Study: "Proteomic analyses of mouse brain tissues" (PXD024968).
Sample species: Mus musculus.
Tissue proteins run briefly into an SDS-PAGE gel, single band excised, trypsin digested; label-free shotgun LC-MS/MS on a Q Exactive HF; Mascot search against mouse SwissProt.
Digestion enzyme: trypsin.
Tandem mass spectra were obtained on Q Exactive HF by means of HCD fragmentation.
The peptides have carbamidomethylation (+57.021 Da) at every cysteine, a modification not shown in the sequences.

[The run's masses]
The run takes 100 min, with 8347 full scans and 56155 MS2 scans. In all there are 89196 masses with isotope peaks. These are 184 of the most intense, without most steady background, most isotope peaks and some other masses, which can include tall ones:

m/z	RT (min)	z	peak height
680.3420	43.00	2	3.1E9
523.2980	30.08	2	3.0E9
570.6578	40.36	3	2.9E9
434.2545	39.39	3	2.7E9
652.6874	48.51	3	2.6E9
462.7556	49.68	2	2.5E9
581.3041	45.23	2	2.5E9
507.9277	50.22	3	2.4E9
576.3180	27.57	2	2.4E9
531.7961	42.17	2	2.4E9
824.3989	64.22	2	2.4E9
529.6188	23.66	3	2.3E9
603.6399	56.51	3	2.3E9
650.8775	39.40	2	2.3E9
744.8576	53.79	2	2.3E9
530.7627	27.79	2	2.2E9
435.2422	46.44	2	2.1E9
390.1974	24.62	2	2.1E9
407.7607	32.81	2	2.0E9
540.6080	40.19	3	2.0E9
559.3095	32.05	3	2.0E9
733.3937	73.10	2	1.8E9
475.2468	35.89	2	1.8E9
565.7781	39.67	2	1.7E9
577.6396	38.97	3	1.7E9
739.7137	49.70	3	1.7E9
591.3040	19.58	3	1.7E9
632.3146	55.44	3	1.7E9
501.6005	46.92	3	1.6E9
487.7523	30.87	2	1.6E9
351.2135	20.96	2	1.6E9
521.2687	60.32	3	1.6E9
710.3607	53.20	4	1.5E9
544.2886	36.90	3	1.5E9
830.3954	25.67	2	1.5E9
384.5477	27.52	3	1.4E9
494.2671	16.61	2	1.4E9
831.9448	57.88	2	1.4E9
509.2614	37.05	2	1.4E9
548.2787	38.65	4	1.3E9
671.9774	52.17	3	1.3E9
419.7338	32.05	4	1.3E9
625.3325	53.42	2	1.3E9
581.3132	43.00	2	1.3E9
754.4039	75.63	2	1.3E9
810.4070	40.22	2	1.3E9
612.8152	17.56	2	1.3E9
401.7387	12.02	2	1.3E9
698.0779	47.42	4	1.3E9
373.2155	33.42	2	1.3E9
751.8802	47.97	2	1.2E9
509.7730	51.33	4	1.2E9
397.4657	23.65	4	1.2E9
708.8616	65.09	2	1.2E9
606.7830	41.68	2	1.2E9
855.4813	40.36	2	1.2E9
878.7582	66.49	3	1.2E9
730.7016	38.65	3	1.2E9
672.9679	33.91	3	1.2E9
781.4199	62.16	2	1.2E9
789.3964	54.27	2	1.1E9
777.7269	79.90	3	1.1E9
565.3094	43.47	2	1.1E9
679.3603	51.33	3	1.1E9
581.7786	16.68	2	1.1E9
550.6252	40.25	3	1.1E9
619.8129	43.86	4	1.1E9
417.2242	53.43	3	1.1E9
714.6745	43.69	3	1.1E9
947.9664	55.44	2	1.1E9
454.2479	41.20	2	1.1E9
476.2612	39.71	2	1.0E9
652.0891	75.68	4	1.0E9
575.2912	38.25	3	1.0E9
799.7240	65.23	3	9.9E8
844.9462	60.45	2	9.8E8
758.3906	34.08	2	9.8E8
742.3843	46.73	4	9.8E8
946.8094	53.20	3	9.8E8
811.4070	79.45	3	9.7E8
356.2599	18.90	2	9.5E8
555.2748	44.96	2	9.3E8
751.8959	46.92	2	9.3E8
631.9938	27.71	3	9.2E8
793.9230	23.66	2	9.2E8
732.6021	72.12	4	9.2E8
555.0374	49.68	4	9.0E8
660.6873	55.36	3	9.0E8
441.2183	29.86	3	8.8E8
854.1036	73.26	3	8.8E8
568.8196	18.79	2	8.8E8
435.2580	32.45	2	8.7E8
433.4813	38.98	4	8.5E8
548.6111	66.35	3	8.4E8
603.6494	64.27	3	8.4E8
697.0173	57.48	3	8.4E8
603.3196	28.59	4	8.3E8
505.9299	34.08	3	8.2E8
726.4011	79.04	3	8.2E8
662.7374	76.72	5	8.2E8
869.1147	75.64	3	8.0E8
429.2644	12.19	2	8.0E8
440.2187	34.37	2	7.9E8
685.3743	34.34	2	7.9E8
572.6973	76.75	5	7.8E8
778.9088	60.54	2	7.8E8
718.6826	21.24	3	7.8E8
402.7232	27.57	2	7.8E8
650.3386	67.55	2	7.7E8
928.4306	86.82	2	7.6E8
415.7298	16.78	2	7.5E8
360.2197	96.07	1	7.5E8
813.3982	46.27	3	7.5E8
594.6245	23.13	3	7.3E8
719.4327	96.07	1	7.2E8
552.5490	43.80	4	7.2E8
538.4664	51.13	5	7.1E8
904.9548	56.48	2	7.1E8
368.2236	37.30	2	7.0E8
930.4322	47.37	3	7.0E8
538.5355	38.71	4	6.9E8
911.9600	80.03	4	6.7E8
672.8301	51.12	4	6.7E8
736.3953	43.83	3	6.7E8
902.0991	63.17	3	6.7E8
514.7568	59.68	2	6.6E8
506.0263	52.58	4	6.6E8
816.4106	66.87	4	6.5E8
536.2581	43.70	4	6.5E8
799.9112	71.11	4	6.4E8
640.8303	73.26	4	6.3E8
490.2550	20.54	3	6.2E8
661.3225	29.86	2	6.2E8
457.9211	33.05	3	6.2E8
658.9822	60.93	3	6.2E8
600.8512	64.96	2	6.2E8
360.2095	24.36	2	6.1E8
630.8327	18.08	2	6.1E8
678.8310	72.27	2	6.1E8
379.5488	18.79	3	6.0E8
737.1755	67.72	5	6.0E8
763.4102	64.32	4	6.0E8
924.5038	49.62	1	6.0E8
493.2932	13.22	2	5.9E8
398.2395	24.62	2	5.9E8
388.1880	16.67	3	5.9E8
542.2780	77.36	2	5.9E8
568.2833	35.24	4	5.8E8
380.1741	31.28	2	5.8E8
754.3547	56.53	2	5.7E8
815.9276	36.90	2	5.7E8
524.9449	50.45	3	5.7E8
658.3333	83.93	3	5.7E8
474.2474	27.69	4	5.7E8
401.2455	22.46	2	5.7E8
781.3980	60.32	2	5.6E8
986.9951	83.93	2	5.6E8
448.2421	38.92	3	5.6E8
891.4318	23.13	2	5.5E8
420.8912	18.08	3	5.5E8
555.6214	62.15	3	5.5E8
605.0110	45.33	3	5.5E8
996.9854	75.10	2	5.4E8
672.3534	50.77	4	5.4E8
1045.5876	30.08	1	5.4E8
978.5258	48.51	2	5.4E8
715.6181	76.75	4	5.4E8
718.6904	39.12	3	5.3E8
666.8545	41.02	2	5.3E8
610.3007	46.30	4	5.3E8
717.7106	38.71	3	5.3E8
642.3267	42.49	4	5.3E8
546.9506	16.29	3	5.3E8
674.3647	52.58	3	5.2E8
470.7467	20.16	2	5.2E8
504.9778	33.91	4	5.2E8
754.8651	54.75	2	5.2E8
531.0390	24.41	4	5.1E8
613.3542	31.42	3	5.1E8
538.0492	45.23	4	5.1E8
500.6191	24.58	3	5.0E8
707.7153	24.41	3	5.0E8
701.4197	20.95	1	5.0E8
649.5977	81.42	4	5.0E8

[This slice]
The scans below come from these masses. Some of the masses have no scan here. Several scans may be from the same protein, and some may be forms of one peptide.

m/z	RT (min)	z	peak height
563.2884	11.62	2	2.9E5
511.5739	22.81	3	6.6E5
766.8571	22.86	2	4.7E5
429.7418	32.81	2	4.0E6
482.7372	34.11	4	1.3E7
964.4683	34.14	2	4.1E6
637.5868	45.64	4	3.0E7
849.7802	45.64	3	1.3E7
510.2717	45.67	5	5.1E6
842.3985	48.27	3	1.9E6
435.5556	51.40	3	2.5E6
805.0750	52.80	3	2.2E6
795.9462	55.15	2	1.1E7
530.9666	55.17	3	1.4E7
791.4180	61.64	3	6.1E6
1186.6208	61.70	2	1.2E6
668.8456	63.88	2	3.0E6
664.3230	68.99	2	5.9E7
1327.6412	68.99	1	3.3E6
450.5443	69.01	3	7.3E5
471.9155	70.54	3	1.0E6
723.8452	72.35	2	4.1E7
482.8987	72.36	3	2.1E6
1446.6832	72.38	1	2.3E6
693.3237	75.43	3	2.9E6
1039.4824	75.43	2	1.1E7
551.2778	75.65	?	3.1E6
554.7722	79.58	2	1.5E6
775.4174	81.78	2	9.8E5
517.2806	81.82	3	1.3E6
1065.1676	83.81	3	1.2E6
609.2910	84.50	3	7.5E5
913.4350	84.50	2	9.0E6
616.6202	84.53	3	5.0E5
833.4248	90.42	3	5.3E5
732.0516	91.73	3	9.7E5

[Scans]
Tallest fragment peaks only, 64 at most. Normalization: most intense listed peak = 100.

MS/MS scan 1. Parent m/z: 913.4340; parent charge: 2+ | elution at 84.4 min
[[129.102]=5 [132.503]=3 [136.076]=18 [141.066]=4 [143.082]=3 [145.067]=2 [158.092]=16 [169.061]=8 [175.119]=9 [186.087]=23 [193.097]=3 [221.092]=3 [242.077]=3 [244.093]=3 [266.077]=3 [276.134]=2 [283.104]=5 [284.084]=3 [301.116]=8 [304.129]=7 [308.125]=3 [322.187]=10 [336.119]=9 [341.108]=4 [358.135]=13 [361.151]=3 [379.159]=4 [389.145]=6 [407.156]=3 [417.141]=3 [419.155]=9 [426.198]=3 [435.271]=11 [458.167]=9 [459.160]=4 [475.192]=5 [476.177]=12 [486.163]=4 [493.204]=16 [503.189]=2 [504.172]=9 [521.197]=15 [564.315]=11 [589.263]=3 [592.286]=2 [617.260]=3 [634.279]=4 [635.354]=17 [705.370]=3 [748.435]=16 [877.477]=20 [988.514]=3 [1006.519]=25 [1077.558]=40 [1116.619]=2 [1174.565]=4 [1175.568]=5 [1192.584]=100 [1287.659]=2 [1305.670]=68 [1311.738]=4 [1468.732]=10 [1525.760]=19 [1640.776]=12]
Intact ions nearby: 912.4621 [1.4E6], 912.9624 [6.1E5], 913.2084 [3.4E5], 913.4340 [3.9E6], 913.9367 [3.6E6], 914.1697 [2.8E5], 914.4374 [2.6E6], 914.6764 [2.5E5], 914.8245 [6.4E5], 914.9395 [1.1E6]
Putative IDs: {"NADGYIDAEELAEIFR": 0.99}
Source protein: Troponin C, skeletal muscle (Tnnc2, P20801)
Fragment ions: 136.076: imm Y | 158.092: a2 | 169.061: b2-NH3 | 175.119: y1 | 186.087: b2 | 193.097: internal GY-CO | 221.092: internal GY | 244.093: internal ADG | 283.104: b3-H2O | 301.116: b3 | 322.187: y2 | 336.119: internal DGY | 341.108: b4-NH3 | 358.135: b4 | 407.156: internal ADGY | 435.271: y3 | 493.204: a5 | 503.189: b5-H2O | 504.172: b5-NH3 | 521.197: b5 | 564.315: y4 | 617.260: b6-NH3 | 634.279: b6 | 635.354: y5 | 748.435: y6 | 877.477: y7 | 988.514: y8-H2O | 1006.519: y8 | 1077.558: y9 | 1174.565: y10-H2O | 1175.568: y10-NH3 | 1192.584: y10 | 1287.659: y11-H2O | 1305.670: y11 | 1468.732: y12 | 1525.760: y13 | 1640.776: y14

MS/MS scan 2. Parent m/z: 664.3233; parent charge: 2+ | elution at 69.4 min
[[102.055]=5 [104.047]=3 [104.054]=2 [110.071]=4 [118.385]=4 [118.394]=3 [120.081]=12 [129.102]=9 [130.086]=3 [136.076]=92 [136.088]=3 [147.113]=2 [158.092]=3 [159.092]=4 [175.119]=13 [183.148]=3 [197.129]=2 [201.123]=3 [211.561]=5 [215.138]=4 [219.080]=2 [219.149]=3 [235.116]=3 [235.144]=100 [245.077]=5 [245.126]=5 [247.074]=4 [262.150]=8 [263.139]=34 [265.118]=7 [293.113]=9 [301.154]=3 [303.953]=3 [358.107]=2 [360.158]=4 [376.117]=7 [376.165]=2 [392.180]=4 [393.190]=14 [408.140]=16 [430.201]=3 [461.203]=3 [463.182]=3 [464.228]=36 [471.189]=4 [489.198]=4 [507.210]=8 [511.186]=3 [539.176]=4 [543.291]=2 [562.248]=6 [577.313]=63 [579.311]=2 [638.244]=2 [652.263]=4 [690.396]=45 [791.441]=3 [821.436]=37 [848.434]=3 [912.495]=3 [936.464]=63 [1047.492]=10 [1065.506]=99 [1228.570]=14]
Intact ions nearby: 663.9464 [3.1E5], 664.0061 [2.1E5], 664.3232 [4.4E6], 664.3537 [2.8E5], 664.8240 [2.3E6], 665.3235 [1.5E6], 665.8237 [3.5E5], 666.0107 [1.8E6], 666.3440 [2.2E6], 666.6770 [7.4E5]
Putative IDs: {"VYEDMILAMSR": 0.99}
Source protein: Myomesin 2 (Myom2, Q14BI5)
Fragment ions: 102.055: imm E | 104.054: imm M | 136.076: imm Y | 158.092: y1-NH3 | 175.119: y1 | 219.080: internal MS | 235.144: a2 | 245.077: internal ED | 245.126: b2-H2O | 247.074: internal DM | 262.150: y2 | 263.139: b2 | 265.118: internal YE-CO | 293.113: internal YE | 358.107: internal EDM-H2O | 360.158: internal DMI | 376.117: internal EDM | 376.165: y3-NH3 | 392.180: b3 | 393.190: y3 | 408.140: internal YED | 464.228: y4 | 489.198: b4-H2O | 507.210: b4 | 539.176: internal YEDM | 577.313: y5 | 638.244: b5 | 690.396: y6 | 821.436: y7 | 936.464: y8 | 1047.492: y9-H2O | 1065.506: y9 | 1228.570: y10

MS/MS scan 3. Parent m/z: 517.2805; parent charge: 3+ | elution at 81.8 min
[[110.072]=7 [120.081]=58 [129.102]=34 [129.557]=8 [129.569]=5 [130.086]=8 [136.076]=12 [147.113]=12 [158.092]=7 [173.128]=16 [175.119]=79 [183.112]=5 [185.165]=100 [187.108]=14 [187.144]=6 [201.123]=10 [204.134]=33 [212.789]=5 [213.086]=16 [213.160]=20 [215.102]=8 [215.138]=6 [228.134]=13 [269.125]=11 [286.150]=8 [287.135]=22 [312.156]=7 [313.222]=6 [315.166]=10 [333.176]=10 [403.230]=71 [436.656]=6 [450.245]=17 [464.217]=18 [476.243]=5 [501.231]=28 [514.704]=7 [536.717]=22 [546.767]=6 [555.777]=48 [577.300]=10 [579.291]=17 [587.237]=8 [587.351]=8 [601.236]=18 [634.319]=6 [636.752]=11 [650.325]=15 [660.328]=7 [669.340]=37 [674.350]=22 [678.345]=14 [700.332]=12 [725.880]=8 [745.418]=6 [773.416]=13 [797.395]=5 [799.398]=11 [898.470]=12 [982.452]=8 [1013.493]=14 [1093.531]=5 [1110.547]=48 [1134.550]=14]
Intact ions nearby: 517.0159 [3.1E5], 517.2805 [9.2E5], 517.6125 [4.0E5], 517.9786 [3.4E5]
Putative IDs: {"VIGGLPDVVTIMEGK + a sodium ion in place of a proton (+21.982 Da) (site open)": 0.90}
Source protein: Myomesin 2 (Myom2, Q14BI5)
Fragment ions: 129.102: y1-H2O | 130.086: y1-NH3 | 147.113: y1 | 173.128: internal VT-CO | 183.112: internal VT-H2O | 185.165: a2 | 187.108: y2-NH3 | 187.144: internal TI-CO | 201.123: internal VT | 204.134: y2 | 213.160: b2 | 215.138: internal TI | 228.134: internal IGG | 315.166: y3-H2O | 333.176: y3 | 464.217: y4 | 546.767: y10-H2O(2+) | 555.777: y10(2+) | 577.300: y5 | 669.340: y13(2+) | 674.350: b7 | 678.345: y6 | 725.880: y14(2+) | 745.418: a8 | 773.416: b8 | 1013.493: y9 | 1110.547: y10

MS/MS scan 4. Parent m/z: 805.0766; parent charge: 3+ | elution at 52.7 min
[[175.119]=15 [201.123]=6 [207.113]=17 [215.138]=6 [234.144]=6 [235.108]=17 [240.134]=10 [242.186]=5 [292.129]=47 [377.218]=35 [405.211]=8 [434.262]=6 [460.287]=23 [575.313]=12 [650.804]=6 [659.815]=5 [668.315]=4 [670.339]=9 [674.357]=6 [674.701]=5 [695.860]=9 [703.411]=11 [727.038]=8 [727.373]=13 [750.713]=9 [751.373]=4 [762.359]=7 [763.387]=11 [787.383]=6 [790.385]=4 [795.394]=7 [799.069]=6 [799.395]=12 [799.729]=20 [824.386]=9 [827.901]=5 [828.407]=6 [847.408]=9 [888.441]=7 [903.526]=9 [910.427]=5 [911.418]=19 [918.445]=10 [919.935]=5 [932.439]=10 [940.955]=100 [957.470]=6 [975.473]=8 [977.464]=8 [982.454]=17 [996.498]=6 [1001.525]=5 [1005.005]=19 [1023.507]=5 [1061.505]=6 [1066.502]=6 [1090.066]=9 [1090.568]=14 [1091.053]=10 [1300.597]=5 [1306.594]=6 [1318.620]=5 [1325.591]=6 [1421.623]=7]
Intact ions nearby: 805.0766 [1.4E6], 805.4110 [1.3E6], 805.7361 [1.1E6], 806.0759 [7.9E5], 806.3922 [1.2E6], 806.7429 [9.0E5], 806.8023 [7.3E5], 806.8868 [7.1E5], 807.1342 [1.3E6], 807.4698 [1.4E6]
Putative IDs: {"YAGLKPEELPTCESLKDTIAR and a sodium ion in place of a proton (+21.982 Da), position not fixed by the fragments": 0.90}
Source protein: Phosphoglycerate mutase 2 (Pgam2, O70250)
Fragment ions: 175.119: y1 | 201.123: internal SL | 207.113: a2 | 215.138: internal TI | 235.108: b2 | 242.186: internal LK | 292.129: b3 | 377.218: a4 | 405.211: b4 | 460.287: y4 | 575.313: y5 | 695.860: y12(2+) | 703.411: y6 | 727.038: y19(3+) | 727.373: y19(3+) 13C | 750.713: y20(3+) | 799.069: precursor-H2O(3+) | 799.395: precursor-NH3(3+) | 799.729: precursor-NH3(3+) 13C | 827.901: y14(2+) | 828.407: y14(2+) 13C | 903.526: y8 | 910.427: b8 | 932.439: y16-NH3(2+) | 940.955: y16(2+) | 977.464: b17(2+) | 996.498: y17-NH3(2+) | 1005.005: y17(2+) | 1023.507: b9 | 1090.066: y19(2+) | 1090.568: y19(2+) 13C

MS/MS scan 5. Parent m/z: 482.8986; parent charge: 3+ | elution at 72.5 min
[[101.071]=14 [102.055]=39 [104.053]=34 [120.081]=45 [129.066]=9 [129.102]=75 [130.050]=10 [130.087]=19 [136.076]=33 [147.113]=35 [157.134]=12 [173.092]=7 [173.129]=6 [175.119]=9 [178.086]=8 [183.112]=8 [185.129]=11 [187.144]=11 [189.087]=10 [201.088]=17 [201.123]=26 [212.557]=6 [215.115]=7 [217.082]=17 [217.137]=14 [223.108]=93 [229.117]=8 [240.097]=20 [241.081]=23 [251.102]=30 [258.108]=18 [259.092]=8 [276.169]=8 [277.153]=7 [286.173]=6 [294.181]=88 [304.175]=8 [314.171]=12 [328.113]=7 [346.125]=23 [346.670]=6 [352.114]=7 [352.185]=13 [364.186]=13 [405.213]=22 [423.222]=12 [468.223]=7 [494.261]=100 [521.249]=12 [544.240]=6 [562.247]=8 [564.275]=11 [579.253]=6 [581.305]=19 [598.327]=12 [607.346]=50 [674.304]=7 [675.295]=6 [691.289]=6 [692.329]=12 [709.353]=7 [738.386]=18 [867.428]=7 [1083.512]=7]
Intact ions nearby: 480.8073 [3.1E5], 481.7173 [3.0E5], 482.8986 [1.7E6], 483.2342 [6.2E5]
Putative IDs: {"SYLSEEMIAEFK": 0.99}
Source protein: Troponin C, skeletal muscle (Tnnc2, P20801)
Fragment ions: 102.055: imm E | 104.053: imm M | 120.081: imm F | 129.102: y1-H2O | 130.087: y1-NH3 | 136.076: imm Y | 147.113: y1 | 157.134: internal IA-CO | 173.092: internal AE-CO | 173.129: internal LS-CO | 183.112: internal LS-H2O | 185.129: internal IA | 189.087: internal SE-CO | 201.088: internal AE | 201.123: internal LS | 217.082: internal SE | 223.108: a2 | 241.081: internal EE-H2O | 251.102: b2 | 259.092: internal EE | 276.169: y2-H2O | 277.153: y2-NH3 | 294.181: y2 | 304.175: y5(2+) | 314.171: internal IAE | 328.113: internal SEE-H2O | 346.125: internal SEE | 364.186: b3 | 405.213: y3-H2O | 423.222: y3 | 494.261: y4 | 562.247: b5-H2O | 607.346: y5 | 691.289: b6-H2O | 738.386: y6 | 867.428: y7 | 1083.512: y9

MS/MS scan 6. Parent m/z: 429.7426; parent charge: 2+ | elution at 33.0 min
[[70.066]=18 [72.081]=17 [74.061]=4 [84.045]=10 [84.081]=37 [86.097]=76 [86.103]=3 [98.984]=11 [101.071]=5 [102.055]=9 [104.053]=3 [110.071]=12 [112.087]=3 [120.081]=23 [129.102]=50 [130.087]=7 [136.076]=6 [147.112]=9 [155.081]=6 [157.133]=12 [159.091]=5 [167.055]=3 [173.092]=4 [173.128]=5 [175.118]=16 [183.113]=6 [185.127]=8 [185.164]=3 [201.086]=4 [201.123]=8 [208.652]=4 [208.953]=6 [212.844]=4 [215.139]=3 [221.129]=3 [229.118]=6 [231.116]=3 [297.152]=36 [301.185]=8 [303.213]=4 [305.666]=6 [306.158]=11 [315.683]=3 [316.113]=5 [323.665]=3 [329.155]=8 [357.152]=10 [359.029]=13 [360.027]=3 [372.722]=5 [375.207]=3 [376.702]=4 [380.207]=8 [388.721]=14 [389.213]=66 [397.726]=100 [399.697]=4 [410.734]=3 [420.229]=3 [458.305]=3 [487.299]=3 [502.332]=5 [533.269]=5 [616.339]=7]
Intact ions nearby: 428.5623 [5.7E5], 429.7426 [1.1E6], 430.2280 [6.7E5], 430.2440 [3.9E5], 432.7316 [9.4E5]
Putative IDs: {"KNEQALR": 0.65, "other": 0.35}
Source protein: Coiled-coil domain-containing protein 125 (Ccdc125, Q5U465), if the peptide is right
Fragment ions: 84.045: imm E-H2O | 84.081: imm K-NH3 | 86.097: imm L/I | 101.071: imm Q | 102.055: imm E | 112.087: imm R-NH3 | 175.118: y1 | 487.299: y4 | 616.339: y5

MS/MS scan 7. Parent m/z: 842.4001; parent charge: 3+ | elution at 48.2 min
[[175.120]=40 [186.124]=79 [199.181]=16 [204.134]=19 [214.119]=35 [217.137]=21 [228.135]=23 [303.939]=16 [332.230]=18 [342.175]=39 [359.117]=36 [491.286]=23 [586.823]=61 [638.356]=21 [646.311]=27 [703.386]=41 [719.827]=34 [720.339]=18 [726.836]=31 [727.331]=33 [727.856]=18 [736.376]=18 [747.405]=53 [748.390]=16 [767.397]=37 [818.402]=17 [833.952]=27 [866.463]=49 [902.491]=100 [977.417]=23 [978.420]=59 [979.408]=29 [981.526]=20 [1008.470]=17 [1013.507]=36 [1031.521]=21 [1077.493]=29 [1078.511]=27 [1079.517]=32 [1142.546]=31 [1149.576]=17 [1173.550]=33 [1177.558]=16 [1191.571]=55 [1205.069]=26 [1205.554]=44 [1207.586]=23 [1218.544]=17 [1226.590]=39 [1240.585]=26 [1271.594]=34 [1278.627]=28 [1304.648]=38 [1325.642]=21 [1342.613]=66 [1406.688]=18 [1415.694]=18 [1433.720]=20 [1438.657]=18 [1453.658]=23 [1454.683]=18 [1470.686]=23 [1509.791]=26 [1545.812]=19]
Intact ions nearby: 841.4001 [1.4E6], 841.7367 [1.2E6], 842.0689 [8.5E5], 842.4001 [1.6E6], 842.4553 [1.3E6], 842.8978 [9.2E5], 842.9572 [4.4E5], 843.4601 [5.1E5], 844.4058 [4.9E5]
Putative IDs: {"IGGSEEM[+15.9949]AWLQICEPTEKDKGK via the M+3 peak": 0.45, "IGGSEEM[+15.9949]AWLQ[+0.9840]ICEPTEKDKGK via the M+2 peak": 0.40}
The 1 Da shift has two readings: isotope or deamidation.
Source protein: Myomesin 2 (Myom2, Q14BI5)
Fragment ions (top candidate): 186.124: y2-H2O | 204.134: y2 | 228.135: b3 | 332.230: y3 | 727.331: b8-CH4SO | 902.491: y8 | 977.417: b9 | 978.420: b9 13C | 1013.507: y9-H2O | 1031.521: y9 | 1173.550: y10-H2O | 1191.571: y10 | 1205.069: y21(2+) | 1218.544: b11 | 1304.648: y11 | 1415.694: y12-NH3 | 1545.812: y13

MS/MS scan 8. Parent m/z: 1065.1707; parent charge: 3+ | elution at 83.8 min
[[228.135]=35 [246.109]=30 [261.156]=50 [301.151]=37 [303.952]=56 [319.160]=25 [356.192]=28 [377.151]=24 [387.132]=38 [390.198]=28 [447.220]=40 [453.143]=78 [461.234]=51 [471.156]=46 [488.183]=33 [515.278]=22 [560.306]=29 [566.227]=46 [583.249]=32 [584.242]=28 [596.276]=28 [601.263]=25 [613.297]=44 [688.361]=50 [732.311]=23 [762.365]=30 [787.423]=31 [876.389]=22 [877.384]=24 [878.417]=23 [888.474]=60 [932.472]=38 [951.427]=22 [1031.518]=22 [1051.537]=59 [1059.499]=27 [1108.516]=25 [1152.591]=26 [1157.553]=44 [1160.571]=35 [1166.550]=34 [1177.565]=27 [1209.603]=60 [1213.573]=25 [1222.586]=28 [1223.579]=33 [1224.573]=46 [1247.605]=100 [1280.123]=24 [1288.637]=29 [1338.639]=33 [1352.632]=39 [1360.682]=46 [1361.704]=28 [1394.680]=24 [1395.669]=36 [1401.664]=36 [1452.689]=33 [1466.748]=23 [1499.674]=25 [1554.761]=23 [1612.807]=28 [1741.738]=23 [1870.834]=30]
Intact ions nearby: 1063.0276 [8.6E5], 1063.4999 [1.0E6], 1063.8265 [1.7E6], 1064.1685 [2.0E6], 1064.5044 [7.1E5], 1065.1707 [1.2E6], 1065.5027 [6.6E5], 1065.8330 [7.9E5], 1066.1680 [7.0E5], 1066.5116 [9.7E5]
Putative IDs: {"STGMIEMVMDRFTIENEGTYTVQIQDGK": 0.99}
Source protein: Myomesin 2 (Myom2, Q14BI5)
Fragment ions: 246.109: b3 | 301.151: y3-H2O | 319.160: y3 | 377.151: b4 | 447.220: y4 | 560.306: y5 | 601.263: b6-H2O | 688.361: y6 | 732.311: b7-H2O | 787.423: y7 | 888.474: y8 | 1051.537: y9 | 1059.499: precursor-NH3(3+) | 1152.591: y10 | 1209.603: y11 | 1213.573: y21-H2O(2+) | 1222.586: y21(2+) | 1338.639: y12 | 1352.632: y23(2+) | 1452.689: y13 | 1499.674: b13

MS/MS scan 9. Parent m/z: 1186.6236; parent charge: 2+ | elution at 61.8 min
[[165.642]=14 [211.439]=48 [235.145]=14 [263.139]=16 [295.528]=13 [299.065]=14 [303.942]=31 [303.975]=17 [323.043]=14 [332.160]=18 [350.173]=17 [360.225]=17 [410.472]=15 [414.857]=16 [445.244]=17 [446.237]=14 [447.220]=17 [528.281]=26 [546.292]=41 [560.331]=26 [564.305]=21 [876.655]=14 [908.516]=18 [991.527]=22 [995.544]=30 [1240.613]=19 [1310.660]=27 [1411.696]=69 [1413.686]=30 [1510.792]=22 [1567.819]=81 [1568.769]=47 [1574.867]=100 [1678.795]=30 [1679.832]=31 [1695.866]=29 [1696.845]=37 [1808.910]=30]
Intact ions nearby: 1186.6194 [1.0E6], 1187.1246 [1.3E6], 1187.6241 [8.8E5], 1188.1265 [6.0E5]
Putative IDs: {"YVSLTIQGVTAEDSGKYSINVK": 0.99}
Source protein: Myomesin 2 (Myom2, Q14BI5)
Fragment ions: 235.145: a2 | 263.139: b2 | 332.160: b3-H2O | 350.173: b3 | 360.225: y3 | 445.244: b4-H2O | 546.292: b5-H2O | 560.331: y5 | 564.305: b5 | 908.516: y8 | 995.544: y9 | 1310.660: y12 | 1411.696: y13 | 1510.792: y14 | 1567.819: y15 | 1678.795: y16-NH3 | 1695.866: y16 | 1808.910: y17

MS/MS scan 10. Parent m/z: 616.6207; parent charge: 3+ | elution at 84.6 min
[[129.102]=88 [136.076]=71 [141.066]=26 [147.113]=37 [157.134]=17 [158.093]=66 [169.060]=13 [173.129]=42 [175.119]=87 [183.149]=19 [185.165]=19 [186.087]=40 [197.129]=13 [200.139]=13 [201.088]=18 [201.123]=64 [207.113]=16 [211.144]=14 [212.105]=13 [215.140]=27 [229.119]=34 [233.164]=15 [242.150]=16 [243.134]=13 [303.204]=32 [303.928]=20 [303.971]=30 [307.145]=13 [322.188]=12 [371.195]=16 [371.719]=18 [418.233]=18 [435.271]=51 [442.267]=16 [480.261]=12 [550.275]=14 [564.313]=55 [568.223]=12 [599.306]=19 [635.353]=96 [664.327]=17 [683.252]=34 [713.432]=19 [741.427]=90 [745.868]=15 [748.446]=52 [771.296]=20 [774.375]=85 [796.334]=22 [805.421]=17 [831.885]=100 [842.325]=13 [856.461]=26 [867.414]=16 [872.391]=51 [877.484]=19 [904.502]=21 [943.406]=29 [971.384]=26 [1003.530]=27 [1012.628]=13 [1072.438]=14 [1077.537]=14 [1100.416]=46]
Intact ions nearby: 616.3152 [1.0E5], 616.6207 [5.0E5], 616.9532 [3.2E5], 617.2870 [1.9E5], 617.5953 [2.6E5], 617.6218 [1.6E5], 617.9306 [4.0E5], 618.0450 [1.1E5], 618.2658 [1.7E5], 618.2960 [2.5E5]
Compared with scan 1, this peptide measures about 21.99 Da heavier. Shared peaks include scan 1's y1, y2, y3, y4, y5, y6, y7 and y9.
Putative IDs: {"NADGYIDAEELAEIFR plus a sodium ion in place of a proton (+21.982 Da), site not determined": 0.90}
Source protein: Troponin C, skeletal muscle (Tnnc2, P20801)
Fragment ions: 136.076: imm Y | 158.093: a2 | 169.060: b2-NH3 | 175.119: y1 | 186.087: b2 | 201.088: internal AE | 215.140: internal EL-CO | 243.134: internal EL | 322.188: y2 | 435.271: y3 | 564.313: y4 | 635.353: y5 | 664.327: y11(2+) | 745.868: y12(2+) | 748.446: y6 | 771.296: b7 | 774.375: y13(2+) | 831.885: y14(2+) | 842.325: b8 | 867.414: y15(2+) | 877.484: y7 | 971.384: b9 | 1077.537: y9 | 1100.416: b10

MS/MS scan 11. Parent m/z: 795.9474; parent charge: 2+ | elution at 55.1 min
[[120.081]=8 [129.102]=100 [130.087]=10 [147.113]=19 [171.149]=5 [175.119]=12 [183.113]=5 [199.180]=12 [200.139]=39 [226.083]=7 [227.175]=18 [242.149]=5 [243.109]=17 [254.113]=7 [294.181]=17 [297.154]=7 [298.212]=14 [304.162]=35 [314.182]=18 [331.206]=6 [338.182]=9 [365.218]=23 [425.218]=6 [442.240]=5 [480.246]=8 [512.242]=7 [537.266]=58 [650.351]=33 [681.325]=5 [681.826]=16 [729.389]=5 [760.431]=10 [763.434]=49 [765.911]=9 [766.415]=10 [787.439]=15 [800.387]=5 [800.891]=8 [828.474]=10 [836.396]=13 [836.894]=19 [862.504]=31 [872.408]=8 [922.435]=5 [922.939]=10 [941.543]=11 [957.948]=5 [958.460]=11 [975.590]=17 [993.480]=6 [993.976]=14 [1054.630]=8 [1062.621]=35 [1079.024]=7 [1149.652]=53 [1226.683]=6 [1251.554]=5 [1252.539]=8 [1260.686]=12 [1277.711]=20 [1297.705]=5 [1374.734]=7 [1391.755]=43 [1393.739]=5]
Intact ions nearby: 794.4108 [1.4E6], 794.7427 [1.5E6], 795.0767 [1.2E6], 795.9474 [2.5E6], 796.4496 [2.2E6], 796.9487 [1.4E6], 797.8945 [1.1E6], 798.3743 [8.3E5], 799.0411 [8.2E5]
Putative IDs: {"AKNQSSLVLIGDAFK": 0.99}
Source protein: Myomesin 2 (Myom2, Q14BI5)
Fragment ions: 120.081: imm F | 129.102: y1-H2O | 130.087: y1-NH3 | 147.113: y1 | 183.113: b2-NH3 | 199.180: internal LI-CO | 200.139: b2 | 227.175: internal LI | 243.109: internal NQ | 294.181: y2 | 297.154: b3-NH3 | 314.182: b3 | 365.218: y3 | 425.218: b4-NH3 | 442.240: b4 | 480.246: y4 | 512.242: b5-NH3 | 537.266: y5 | 650.351: y6 | 729.389: b7 | 760.431: y14(2+) | 763.434: y7 | 787.439: precursor-NH3(2+) | 862.504: y8 | 941.543: b9 | 975.590: y9 | 1054.630: b10 | 1062.621: y10 | 1149.652: y11 | 1226.683: b12 | 1260.686: y12-NH3 | 1277.711: y12 | 1297.705: b13 | 1374.734: y13-NH3 | 1391.755: y13

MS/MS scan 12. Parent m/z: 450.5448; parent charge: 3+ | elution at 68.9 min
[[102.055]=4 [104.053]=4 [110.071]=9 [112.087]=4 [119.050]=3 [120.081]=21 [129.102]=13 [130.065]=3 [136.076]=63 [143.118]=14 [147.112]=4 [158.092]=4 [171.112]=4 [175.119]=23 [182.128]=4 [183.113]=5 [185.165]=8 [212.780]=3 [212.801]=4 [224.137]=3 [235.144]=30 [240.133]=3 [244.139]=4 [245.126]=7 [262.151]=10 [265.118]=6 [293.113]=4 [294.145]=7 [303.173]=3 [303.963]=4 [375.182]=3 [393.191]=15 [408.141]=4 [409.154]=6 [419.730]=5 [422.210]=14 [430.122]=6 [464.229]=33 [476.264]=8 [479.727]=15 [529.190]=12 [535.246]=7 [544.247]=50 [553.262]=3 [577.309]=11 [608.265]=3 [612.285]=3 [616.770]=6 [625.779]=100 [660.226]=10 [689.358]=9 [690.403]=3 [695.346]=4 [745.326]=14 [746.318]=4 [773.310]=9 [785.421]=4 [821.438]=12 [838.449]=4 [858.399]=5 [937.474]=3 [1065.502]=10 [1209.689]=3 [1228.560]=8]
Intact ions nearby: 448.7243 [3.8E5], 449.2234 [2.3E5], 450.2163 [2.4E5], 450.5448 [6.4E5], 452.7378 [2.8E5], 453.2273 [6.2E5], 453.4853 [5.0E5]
Relative to scan 2, this peptide measures about 21.98 Da heavier. Shared peaks include that scan's y1, y2, y3, y4, y5 and y7. Moved by the same mass: scan 2's b4 to 529.190, b5 to 660.226.
Putative IDs: {"VYEDMILAMSR + a sodium ion in place of a proton (+21.982 Da) (site open)": 0.90}
Source protein: Myomesin 2 (Myom2, Q14BI5)
Fragment ions: 102.055: imm E | 104.053: imm M | 112.087: imm R-NH3 | 136.076: imm Y | 158.092: y1-NH3 | 175.119: y1 | 235.144: a2 | 244.139: y2-H2O | 245.126: b2-H2O | 262.151: y2 | 265.118: internal YE-CO | 293.113: internal YE | 375.182: y3-H2O | 393.191: y3 | 430.122: internal YED[+21.9819] | 464.229: y4 | 479.727: y8(2+) | 529.190: b4 | 535.246: y9-H2O(2+) | 544.247: y9(2+) | 577.309: y5 | 616.770: y10-H2O(2+) | 625.779: y10(2+) | 660.226: b5 | 773.310: b6 | 821.438: y7

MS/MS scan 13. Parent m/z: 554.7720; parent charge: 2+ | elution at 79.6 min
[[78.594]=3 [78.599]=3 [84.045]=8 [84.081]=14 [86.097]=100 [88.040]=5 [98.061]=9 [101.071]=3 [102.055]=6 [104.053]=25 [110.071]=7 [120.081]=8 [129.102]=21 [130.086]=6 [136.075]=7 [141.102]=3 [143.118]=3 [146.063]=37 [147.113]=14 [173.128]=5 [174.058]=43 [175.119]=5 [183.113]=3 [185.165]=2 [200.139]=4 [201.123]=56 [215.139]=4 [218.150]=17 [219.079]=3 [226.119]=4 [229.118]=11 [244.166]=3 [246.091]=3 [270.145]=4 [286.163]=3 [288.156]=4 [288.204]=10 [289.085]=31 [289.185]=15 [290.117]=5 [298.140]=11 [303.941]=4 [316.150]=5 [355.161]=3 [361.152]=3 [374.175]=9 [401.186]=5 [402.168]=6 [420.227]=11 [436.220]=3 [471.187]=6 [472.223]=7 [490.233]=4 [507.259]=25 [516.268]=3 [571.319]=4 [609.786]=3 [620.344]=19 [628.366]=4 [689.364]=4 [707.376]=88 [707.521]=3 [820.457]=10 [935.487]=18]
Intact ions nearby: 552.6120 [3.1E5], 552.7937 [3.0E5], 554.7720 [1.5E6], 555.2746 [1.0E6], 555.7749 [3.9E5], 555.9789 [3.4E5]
Putative IDs: {"[+42.0106]-MDISLSMAAK": 0.99}
Source protein: Very-long-chain enoyl-CoA reductase (Tecr, A0A5F8MQC8)
Fragment ions: 84.081: imm K-NH3 | 86.097: imm L/I | 88.040: imm D | 104.053: imm M | 129.102: y1-H2O | 130.086: y1-NH3 | 146.063: a1 | 147.113: y1 | 174.058: b1 | 200.139: y2-H2O | 201.123: y2-NH3 | 218.150: y2 | 219.079: internal SM | 229.118: internal DI | 270.145: internal SLS-H2O | 288.156: internal SLS | 289.085: b2 | 289.185: y3 | 290.117: internal SMA | 298.140: internal DIS-H2O | 316.150: internal DIS | 361.152: internal SMAA | 374.175: a3 | 402.168: b3 | 420.227: y4 | 471.187: b4-H2O | 490.233: y5-NH3 | 507.259: y5 | 620.344: y6 | 689.364: y7-H2O | 707.376: y7 | 820.457: y8 | 935.487: y9

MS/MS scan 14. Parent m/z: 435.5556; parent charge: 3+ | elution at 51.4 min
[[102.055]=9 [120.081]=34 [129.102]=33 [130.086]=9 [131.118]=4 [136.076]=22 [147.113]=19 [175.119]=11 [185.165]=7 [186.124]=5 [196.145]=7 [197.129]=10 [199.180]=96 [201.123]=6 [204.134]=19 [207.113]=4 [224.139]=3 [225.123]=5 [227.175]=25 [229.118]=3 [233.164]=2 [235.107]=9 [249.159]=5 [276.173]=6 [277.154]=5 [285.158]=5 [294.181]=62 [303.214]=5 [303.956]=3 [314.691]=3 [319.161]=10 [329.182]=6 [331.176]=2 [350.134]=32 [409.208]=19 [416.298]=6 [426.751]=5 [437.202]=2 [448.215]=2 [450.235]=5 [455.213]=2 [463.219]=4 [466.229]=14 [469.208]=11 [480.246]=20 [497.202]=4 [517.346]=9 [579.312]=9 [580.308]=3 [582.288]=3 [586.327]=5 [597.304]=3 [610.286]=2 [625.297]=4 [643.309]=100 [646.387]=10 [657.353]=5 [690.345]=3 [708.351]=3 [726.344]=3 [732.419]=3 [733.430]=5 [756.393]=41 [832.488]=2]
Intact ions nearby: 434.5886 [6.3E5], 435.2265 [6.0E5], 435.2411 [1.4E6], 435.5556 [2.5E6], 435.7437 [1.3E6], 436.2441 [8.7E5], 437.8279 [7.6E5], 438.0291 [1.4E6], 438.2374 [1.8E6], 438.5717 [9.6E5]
Putative IDs: {"GKYTFEIFDGK": 0.99}
Source protein: Myomesin 2 (Myom2, Q14BI5)
Fragment ions: 102.055: imm E | 120.081: imm F | 129.102: y1-H2O | 130.086: y1-NH3 | 136.076: imm Y | 147.113: y1 | 186.124: b2 | 204.134: y2 | 319.161: y3 | 331.176: b3-H2O | 448.215: y4-H2O | 450.235: b4 | 466.229: y4 | 579.312: y5 | 597.304: b5 | 690.345: y6-H2O | 708.351: y6 | 726.344: b6
Probably co-isolated: ILYADFK, 2+, precursor 435.24. Ions: 227.175: b2 | 294.181: y2 | 409.208: y3 | 480.246: y4 | 643.309: y5 | 756.393: y6

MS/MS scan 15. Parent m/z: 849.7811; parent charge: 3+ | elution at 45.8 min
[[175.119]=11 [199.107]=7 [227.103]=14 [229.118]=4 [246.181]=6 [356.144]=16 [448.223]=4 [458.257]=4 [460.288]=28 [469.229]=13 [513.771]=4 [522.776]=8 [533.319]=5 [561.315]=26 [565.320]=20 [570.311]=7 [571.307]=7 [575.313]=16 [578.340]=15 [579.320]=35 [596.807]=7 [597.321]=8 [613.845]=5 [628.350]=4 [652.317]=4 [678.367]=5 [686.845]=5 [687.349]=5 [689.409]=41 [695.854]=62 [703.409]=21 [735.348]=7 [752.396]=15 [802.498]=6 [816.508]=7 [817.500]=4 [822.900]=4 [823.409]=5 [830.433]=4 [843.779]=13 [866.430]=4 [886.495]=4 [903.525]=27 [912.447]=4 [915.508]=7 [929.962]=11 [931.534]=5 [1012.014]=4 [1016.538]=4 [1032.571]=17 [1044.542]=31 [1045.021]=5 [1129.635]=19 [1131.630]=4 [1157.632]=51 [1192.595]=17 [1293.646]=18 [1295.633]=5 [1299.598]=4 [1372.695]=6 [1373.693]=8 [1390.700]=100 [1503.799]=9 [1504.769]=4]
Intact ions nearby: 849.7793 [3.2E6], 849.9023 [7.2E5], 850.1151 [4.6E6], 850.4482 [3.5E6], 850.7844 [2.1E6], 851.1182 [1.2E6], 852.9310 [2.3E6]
Compared with scan 4, the neutral mass is about 134.11 Da heavier. Recurring here: that scan's y1, y4, y5, y6, y8 and y12(2+). Moved by the same mass: that scan's b8 to 1044.542 (b9 here), b9 to 1157.632 (b10 here).
Putative IDs: {"RYAGLKPEELPTCESLKDTIAR": 0.99}
Source protein: Phosphoglycerate mutase 2 (Pgam2, O70250)
Fragment ions: 175.119: y1 | 199.107: internal PT | 227.103: internal PE | 356.144: internal PEE | 448.223: b4 | 458.257: b8(2+) | 460.288: y4 | 469.229: internal PEEL | 513.771: b9-H2O(2+) | 522.776: b9(2+) | 533.319: a5 | 561.315: b5 | 570.311: b10-H2O(2+) | 575.313: y5 | 579.320: b10(2+) | 596.807: y10(2+) | 678.367: b12(2+) | 686.845: y12-H2O(2+) | 687.349: y12-NH3(2+) | 689.409: b6 | 695.854: y12(2+) | 703.409: y6 | 752.396: y13(2+) | 822.900: b14(2+) | 823.409: b14(2+) 13C | 843.779: precursor-H2O(3+) | 866.430: b15(2+) | 886.495: y8-NH3 | 903.525: y8 | 915.508: b8 | 929.962: y16(2+) | 1032.571: y9 | 1044.542: b9 | 1129.635: a10 | 1157.632: b10 | 1192.595: y10 | 1293.646: y11 | 1372.695: y12-H2O | 1373.693: y12-NH3 | 1390.700: y12 | 1503.799: y13

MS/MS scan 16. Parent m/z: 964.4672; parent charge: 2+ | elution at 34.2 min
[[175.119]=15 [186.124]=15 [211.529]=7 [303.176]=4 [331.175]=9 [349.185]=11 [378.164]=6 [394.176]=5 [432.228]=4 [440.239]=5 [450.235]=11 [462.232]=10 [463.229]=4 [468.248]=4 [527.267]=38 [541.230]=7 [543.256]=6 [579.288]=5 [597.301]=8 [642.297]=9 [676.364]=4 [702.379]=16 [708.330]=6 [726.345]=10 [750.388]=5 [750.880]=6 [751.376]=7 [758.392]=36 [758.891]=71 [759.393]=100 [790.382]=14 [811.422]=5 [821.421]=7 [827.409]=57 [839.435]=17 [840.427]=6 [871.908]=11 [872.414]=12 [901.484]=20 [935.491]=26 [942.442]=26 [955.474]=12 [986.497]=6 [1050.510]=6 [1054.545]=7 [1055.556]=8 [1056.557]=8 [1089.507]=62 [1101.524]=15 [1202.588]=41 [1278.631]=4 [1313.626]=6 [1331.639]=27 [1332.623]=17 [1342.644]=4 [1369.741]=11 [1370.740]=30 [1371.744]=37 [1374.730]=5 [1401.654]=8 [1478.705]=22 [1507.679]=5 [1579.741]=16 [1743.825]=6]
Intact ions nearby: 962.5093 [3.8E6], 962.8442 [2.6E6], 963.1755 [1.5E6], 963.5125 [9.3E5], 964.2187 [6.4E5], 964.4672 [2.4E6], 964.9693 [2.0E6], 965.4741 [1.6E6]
Relative to scan 14, this peptide measures about 623.27 Da heavier. Recurring here: that scan's b2, b4, b5 and b6. Shifted by that mass: scan 14's y2 to 827.409 (y7 here), y3 to 942.442 (y8 here), y4 to 1089.507 (y9 here), y5 to 1202.588 (y10 here), y6 to 1331.639 (y11 here).
Putative IDs: {"GKYTFEIFDGKDSHQR": 0.99}
Source protein: Myomesin 2 (Myom2, Q14BI5)
Fragment ions: 175.119: y1 | 186.124: b2 | 303.176: y2 | 331.175: b3-H2O | 349.185: b3 | 378.164: internal TFE | 432.228: b4-H2O | 440.239: y3 | 450.235: b4 | 527.267: y4 | 541.230: internal YTFE | 579.288: b5-H2O | 597.301: b5 | 642.297: y5 | 708.330: b6-H2O | 726.345: b6 | 790.382: y13(2+) | 821.421: b7-H2O | 827.409: y7 | 839.435: b7 | 871.908: y14(2+) | 872.414: y14(2+) 13C | 942.442: y8 | 955.474: precursor-H2O(2+) | 986.497: b8 | 1089.507: y9 | 1101.524: b9 | 1202.588: y10 | 1313.626: y11-H2O | 1331.639: y11 | 1401.654: b12 | 1478.705: y12 | 1579.741: y13

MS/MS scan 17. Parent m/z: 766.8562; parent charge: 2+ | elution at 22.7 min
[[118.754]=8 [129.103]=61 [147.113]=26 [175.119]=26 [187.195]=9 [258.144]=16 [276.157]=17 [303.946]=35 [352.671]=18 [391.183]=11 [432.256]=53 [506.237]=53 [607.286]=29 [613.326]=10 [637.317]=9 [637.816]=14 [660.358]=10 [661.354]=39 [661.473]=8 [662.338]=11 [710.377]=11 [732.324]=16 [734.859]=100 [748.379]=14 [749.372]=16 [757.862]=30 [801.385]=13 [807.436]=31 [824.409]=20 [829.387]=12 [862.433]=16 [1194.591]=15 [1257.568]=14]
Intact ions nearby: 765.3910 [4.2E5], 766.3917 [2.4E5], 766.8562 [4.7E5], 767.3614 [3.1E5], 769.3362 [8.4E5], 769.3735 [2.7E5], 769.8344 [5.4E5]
Putative IDs: {"RSFDTPPPPM[+15.9949]DEK": 0.99}
Source protein: Phosphoglycerate mutase 2 (Pgam2, O70250)
Fragment ions: 129.103: y1-H2O | 147.113: y1 | 258.144: y2-H2O | 276.157: y2 | 352.671: b6(2+) | 391.183: y3 | 506.237: b4 | 607.286: b5 | 732.324: y6 | 734.859: precursor-CH4SO(2+) | 757.862: precursor-H2O(2+) | 801.385: b7 | 829.387: y7 | 862.433: y8-CH4SO | 1257.568: b11

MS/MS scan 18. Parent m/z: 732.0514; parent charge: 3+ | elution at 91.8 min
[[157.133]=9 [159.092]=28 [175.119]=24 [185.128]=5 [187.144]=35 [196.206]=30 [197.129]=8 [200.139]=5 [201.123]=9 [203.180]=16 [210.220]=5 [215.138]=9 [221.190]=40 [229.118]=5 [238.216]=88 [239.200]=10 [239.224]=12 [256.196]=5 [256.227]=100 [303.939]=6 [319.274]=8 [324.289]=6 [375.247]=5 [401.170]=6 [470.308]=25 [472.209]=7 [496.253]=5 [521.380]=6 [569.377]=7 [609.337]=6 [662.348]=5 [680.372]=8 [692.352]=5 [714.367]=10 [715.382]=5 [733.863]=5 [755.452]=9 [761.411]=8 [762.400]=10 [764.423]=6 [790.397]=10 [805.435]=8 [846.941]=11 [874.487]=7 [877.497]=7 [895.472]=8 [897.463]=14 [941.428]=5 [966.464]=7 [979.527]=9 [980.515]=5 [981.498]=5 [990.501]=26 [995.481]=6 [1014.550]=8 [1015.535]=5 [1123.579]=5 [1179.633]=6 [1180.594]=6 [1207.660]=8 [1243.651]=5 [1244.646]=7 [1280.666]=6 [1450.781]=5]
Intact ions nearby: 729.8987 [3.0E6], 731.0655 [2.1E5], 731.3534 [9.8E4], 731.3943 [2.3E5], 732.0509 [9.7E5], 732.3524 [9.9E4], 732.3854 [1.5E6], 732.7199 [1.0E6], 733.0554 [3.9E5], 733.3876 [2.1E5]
Putative IDs: {"TLWTILDVTDQMWVPVVR with a sodium ion in place of a proton (+21.982 Da) (unlocalised)": 0.90}
Source protein: Phosphoglycerate mutase 2 (Pgam2, O70250)
Fragment ions: 159.092: imm W | 175.119: y1 | 187.144: a2 | 197.129: b2-H2O | 215.138: b2 | 470.308: y4 | 569.377: y5 | 733.863: y12(2+) | 755.452: y6 | 790.397: y13(2+) | 846.941: y14(2+) | 897.463: y15(2+) | 981.498: y16-H2O(2+) | 990.501: y16(2+) | 1014.550: y8 | 1180.594: b10

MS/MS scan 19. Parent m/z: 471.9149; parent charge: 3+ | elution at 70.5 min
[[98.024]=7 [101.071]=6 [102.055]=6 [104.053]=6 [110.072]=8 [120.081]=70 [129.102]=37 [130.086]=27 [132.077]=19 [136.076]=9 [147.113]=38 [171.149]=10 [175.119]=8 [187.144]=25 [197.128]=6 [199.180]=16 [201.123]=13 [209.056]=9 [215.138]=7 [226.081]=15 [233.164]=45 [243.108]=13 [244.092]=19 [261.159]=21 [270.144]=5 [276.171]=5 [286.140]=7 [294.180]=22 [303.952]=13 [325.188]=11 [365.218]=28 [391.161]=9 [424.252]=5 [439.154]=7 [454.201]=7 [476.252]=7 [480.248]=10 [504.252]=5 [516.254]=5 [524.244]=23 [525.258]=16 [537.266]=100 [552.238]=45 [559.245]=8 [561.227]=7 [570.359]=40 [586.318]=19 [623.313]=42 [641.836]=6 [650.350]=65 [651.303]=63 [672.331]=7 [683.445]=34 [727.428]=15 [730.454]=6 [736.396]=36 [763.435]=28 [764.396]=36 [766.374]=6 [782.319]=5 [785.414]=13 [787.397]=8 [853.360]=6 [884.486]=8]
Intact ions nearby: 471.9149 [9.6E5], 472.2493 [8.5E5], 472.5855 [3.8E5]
Putative IDs: unidentified

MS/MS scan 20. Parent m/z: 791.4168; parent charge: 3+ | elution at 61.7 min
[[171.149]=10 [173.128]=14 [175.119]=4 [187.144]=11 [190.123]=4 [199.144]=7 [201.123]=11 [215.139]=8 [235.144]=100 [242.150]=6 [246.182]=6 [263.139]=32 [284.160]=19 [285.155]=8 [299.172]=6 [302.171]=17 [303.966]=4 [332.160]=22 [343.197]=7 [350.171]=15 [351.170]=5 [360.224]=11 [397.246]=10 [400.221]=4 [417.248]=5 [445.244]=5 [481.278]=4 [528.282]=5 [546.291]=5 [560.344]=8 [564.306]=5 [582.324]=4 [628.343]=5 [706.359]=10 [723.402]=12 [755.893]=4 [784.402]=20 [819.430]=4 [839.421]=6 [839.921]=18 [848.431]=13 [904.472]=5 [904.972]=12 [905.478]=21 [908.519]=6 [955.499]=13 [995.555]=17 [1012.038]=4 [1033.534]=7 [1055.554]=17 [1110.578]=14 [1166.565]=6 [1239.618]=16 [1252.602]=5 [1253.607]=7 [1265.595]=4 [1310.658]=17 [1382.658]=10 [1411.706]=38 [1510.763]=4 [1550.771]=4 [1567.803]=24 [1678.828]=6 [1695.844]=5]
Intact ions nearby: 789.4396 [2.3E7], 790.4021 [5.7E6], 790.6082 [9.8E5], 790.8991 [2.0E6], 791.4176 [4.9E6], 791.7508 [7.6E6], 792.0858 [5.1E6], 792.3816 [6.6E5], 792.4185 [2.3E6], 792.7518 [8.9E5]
Same neutral mass as scan 9, at another charge and at about the same time. Shared peaks include that scan's y5, y8, y9, y12, y13, y14, y15 and y16.
Putative IDs: {"YVSLTIQGVTAEDSGKYSINVK": 0.99}
Source protein: Myomesin 2 (Myom2, Q14BI5)
Fragment ions: 173.128: internal SL-CO | 187.144: internal LT-CO | 201.123: internal SL | 215.139: internal LT | 235.144: a2 | 242.150: internal IQ | 246.182: y2 | 263.139: b2 | 284.160: internal SLT-H2O | 285.155: internal QGV | 299.172: internal IQG | 302.171: internal SLT | 332.160: b3-H2O | 343.197: y3-NH3 | 350.171: b3 | 360.224: y3 | 400.221: internal TIQG | 417.248: y7-H2O(2+) | 445.244: b4-H2O | 546.291: b5-H2O | 560.344: y5 | 564.306: b5 | 706.359: y13(2+) | 723.402: y6 | 755.893: y14(2+) | 784.402: y15(2+) | 839.421: y16-H2O(2+) | 839.921: y16-NH3(2+) | 848.431: y16(2+) | 904.972: y17(2+) | 905.478: y17(2+) 13C | 908.519: y8 | 955.499: y18(2+) | 995.555: y9 | 1012.038: y19(2+) | 1055.554: y20(2+) | 1110.578: y10 | 1239.618: y11 | 1310.658: y12 | 1411.706: y13 | 1510.763: y14 | 1550.771: y15-NH3 | 1567.803: y15 | 1678.828: y16-NH3 | 1695.844: y16

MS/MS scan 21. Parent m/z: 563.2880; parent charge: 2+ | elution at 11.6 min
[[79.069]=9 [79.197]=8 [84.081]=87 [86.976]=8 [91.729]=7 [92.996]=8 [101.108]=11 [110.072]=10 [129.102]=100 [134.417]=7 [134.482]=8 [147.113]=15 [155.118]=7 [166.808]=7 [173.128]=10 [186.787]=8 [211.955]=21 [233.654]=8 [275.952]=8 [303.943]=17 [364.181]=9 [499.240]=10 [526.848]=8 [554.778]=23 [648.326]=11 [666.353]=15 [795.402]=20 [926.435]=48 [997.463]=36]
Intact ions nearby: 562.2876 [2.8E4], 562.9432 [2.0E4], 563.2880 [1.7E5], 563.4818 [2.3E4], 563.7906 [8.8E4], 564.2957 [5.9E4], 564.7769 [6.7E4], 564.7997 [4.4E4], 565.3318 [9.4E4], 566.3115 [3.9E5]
Putative IDs: {"KAMEAVAAQGK plus a sodium ion in place of a proton (+21.982 Da), site not determined": 0.40, "other": 0.60}
Source protein: Phosphoglycerate mutase 2 (Pgam2, O70250) (or a close relative), if the peptide is right
Fragment ions: 84.081: imm K-NH3 | 101.108: a1 | 129.102: y1-H2O | 147.113: y1 | 499.240: y10(2+) | 554.778: precursor-NH3(2+) | 795.402: y8 | 926.435: y9 | 997.463: y10

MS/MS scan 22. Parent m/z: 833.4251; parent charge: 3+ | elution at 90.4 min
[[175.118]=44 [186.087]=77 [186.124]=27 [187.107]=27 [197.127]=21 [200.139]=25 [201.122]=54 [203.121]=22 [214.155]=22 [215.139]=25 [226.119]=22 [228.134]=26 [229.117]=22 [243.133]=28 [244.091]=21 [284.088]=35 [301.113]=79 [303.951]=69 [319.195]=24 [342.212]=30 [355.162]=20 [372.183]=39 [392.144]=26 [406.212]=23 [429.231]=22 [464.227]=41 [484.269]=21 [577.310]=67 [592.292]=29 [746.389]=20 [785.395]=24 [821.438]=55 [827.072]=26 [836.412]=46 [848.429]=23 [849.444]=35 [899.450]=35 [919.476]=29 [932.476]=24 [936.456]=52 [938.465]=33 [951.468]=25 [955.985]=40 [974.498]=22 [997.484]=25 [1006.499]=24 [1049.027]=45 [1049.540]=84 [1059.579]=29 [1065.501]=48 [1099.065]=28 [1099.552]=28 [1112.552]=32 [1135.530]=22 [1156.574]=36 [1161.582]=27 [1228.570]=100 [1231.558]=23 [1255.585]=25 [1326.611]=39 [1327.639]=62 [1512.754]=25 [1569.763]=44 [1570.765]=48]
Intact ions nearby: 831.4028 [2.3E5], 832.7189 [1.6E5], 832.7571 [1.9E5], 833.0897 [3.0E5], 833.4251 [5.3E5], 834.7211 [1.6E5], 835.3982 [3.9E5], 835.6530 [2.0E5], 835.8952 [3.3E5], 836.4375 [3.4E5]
Putative IDs: {"GQDVSVLEVGGKVYEDMILAMSR via the M+2 peak": 0.99}
Source protein: Myomesin 2 (Myom2, Q14BI5)
Fragment ions: 175.118: y1 | 186.087: b2 | 186.124: internal GK | 187.107: internal VS | 201.122: internal EV-CO | 215.139: internal LE-CO | 229.117: internal EV | 243.133: internal LE | 244.091: internal QD | 284.088: b3-NH3 | 301.113: b3 | 342.212: internal VGGK | 429.231: internal SVLE | 464.227: y4 | 577.310: y5 | 785.395: y14(2+) | 821.438: y7 | 827.072: precursor-NH3(3+) | 899.450: y16(2+) | 936.456: y8 | 951.468: b18-H2O(2+) | 955.985: y17(2+) | 1049.027: y19(2+) | 1065.501: y9 | 1161.582: b22(2+) | 1228.570: y10 | 1327.639: y11 | 1512.754: y13 | 1569.763: y14 | 1570.765: y14 13C

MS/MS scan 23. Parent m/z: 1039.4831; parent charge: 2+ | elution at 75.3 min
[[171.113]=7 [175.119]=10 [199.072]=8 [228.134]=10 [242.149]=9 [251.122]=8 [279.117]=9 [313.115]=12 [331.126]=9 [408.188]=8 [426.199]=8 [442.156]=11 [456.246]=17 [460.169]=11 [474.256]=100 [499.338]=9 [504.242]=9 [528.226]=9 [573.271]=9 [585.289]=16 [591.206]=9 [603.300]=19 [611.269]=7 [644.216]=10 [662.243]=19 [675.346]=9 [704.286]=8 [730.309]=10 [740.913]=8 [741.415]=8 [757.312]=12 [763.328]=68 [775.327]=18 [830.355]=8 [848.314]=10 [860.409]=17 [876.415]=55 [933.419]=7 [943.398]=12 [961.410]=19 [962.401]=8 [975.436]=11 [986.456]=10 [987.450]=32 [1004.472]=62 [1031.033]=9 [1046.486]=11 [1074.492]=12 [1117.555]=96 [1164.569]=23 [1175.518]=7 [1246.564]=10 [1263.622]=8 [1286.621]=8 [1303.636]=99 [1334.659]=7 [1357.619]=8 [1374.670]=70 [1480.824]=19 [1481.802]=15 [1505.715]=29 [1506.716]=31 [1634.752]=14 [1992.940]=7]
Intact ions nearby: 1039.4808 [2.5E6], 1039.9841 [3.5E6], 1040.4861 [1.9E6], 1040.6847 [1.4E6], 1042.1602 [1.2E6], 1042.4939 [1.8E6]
Putative IDs: {"IGGSEEMAWLQICEPTEK": 0.99}
Source protein: Myomesin 2 (Myom2, Q14BI5)
Fragment ions: 171.113: b2 | 228.134: b3 | 242.149: internal LQ | 331.126: internal GGSE | 426.199: b5-H2O | 456.246: y4-H2O | 474.256: y4 | 585.289: y5-H2O | 603.300: y5 | 704.286: b7 | 757.312: b8-H2O | 763.328: y6 | 775.327: b8 | 876.415: y7 | 933.419: a9 | 943.398: b9-H2O | 961.410: b9 | 986.456: y8-H2O | 987.450: y8-NH3 | 1004.472: y8 | 1074.492: b10 | 1117.555: y9 | 1303.636: y10 | 1374.670: y11 | 1505.715: y12 | 1506.716: y12 13C | 1634.752: y13
Probably co-isolated: MVALMQEKNDLQLQVQAEADGLADAEER, 3+, precursor 1039.18. Ions: 175.119: y1 | 504.242: y4 | 860.409: y8 | 975.436: y9 | 1175.518: y11

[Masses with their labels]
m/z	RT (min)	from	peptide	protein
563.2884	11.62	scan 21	KAMEAVAAQGK and a sodium ion in place of a proton (+21.982 Da), position not fixed by the fragments (only a guess)	Pgam2 (or a close relative), if the peptide is right
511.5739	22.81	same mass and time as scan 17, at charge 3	RSFDTPPPPM[+15.9949]DEK	Pgam2
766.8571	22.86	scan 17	RSFDTPPPPM[+15.9949]DEK	Pgam2
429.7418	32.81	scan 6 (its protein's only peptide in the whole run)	KNEQALR (uncertain)	Ccdc125, if the peptide is right (rests on one peptide)
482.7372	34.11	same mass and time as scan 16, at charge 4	GKYTFEIFDGKDSHQR	Myom2
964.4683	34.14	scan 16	GKYTFEIFDGKDSHQR	Myom2
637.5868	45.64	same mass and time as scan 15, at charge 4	RYAGLKPEELPTCESLKDTIAR	Pgam2
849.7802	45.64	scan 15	RYAGLKPEELPTCESLKDTIAR	Pgam2
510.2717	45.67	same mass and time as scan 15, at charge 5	RYAGLKPEELPTCESLKDTIAR	Pgam2
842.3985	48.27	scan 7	IGGSEEM[+15.9949]AWLQICEPTEKDKGK via the M+3 peak (uncertain)	Myom2
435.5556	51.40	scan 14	GKYTFEIFDGK	Myom2
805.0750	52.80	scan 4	YAGLKPEELPTCESLKDTIAR + a sodium ion in place of a proton (+21.982 Da) (site open)	Pgam2
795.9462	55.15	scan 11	AKNQSSLVLIGDAFK	Myom2
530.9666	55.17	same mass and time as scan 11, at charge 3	AKNQSSLVLIGDAFK	Myom2
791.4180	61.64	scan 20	YVSLTIQGVTAEDSGKYSINVK	Myom2
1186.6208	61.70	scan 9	YVSLTIQGVTAEDSGKYSINVK	Myom2
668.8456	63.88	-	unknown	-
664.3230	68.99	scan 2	VYEDMILAMSR	Myom2
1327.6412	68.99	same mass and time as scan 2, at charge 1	VYEDMILAMSR	Myom2
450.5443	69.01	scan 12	VYEDMILAMSR plus a sodium ion in place of a proton (+21.982 Da), site not determined	Myom2
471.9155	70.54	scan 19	unknown	-
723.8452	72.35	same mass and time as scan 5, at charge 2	SYLSEEMIAEFK	Tnnc2
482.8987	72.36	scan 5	SYLSEEMIAEFK	Tnnc2
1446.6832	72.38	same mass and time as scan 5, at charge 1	SYLSEEMIAEFK	Tnnc2
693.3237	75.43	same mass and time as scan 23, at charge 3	IGGSEEMAWLQICEPTEK	Myom2
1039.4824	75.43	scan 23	IGGSEEMAWLQICEPTEK	Myom2
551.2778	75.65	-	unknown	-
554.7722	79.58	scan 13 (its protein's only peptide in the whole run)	[+42.0106]-MDISLSMAAK	Tecr (rests on one peptide)
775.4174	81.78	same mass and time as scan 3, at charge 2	VIGGLPDVVTIMEGK and a sodium ion in place of a proton (+21.982 Da), position not fixed by the fragments	Myom2
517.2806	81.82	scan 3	VIGGLPDVVTIMEGK + a sodium ion in place of a proton (+21.982 Da) (site open)	Myom2
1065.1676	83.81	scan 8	STGMIEMVMDRFTIENEGTYTVQIQDGK	Myom2
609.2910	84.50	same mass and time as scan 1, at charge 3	NADGYIDAEELAEIFR	Tnnc2
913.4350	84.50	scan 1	NADGYIDAEELAEIFR	Tnnc2
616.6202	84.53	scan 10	NADGYIDAEELAEIFR + a sodium ion in place of a proton (+21.982 Da) (site open)	Tnnc2
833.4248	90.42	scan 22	GQDVSVLEVGGKVYEDMILAMSR via the M+2 peak	Myom2
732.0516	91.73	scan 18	TLWTILDVTDQMWVPVVR plus a sodium ion in place of a proton (+21.982 Da), site not determined	Pgam2

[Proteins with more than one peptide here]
- Scans 1, 5 and 10: 2 peptides of Troponin C, skeletal muscle (Tnnc2, P20801). These scans cover residues 10-21 and 106-121 of its 160 residues.
- Scans 2, 3, 7, 8, 9, 11, 12, 14, 16, 20, 22 and 23: 10 peptides of Myomesin 2 (Myom2, Q14BI5). These scans cover residues 1069-1111, 1207-1229, 1279-1314, 1346-1360 and 1400-1421 of its 1463 residues.
- Scans 4, 15, 17 and 18: 4 peptides of Phosphoglycerate mutase 2 (Pgam2, O70250). These scans cover residues 66-83, 117-129 and 141-162 of its 253 residues. Scan 21 may belong here too.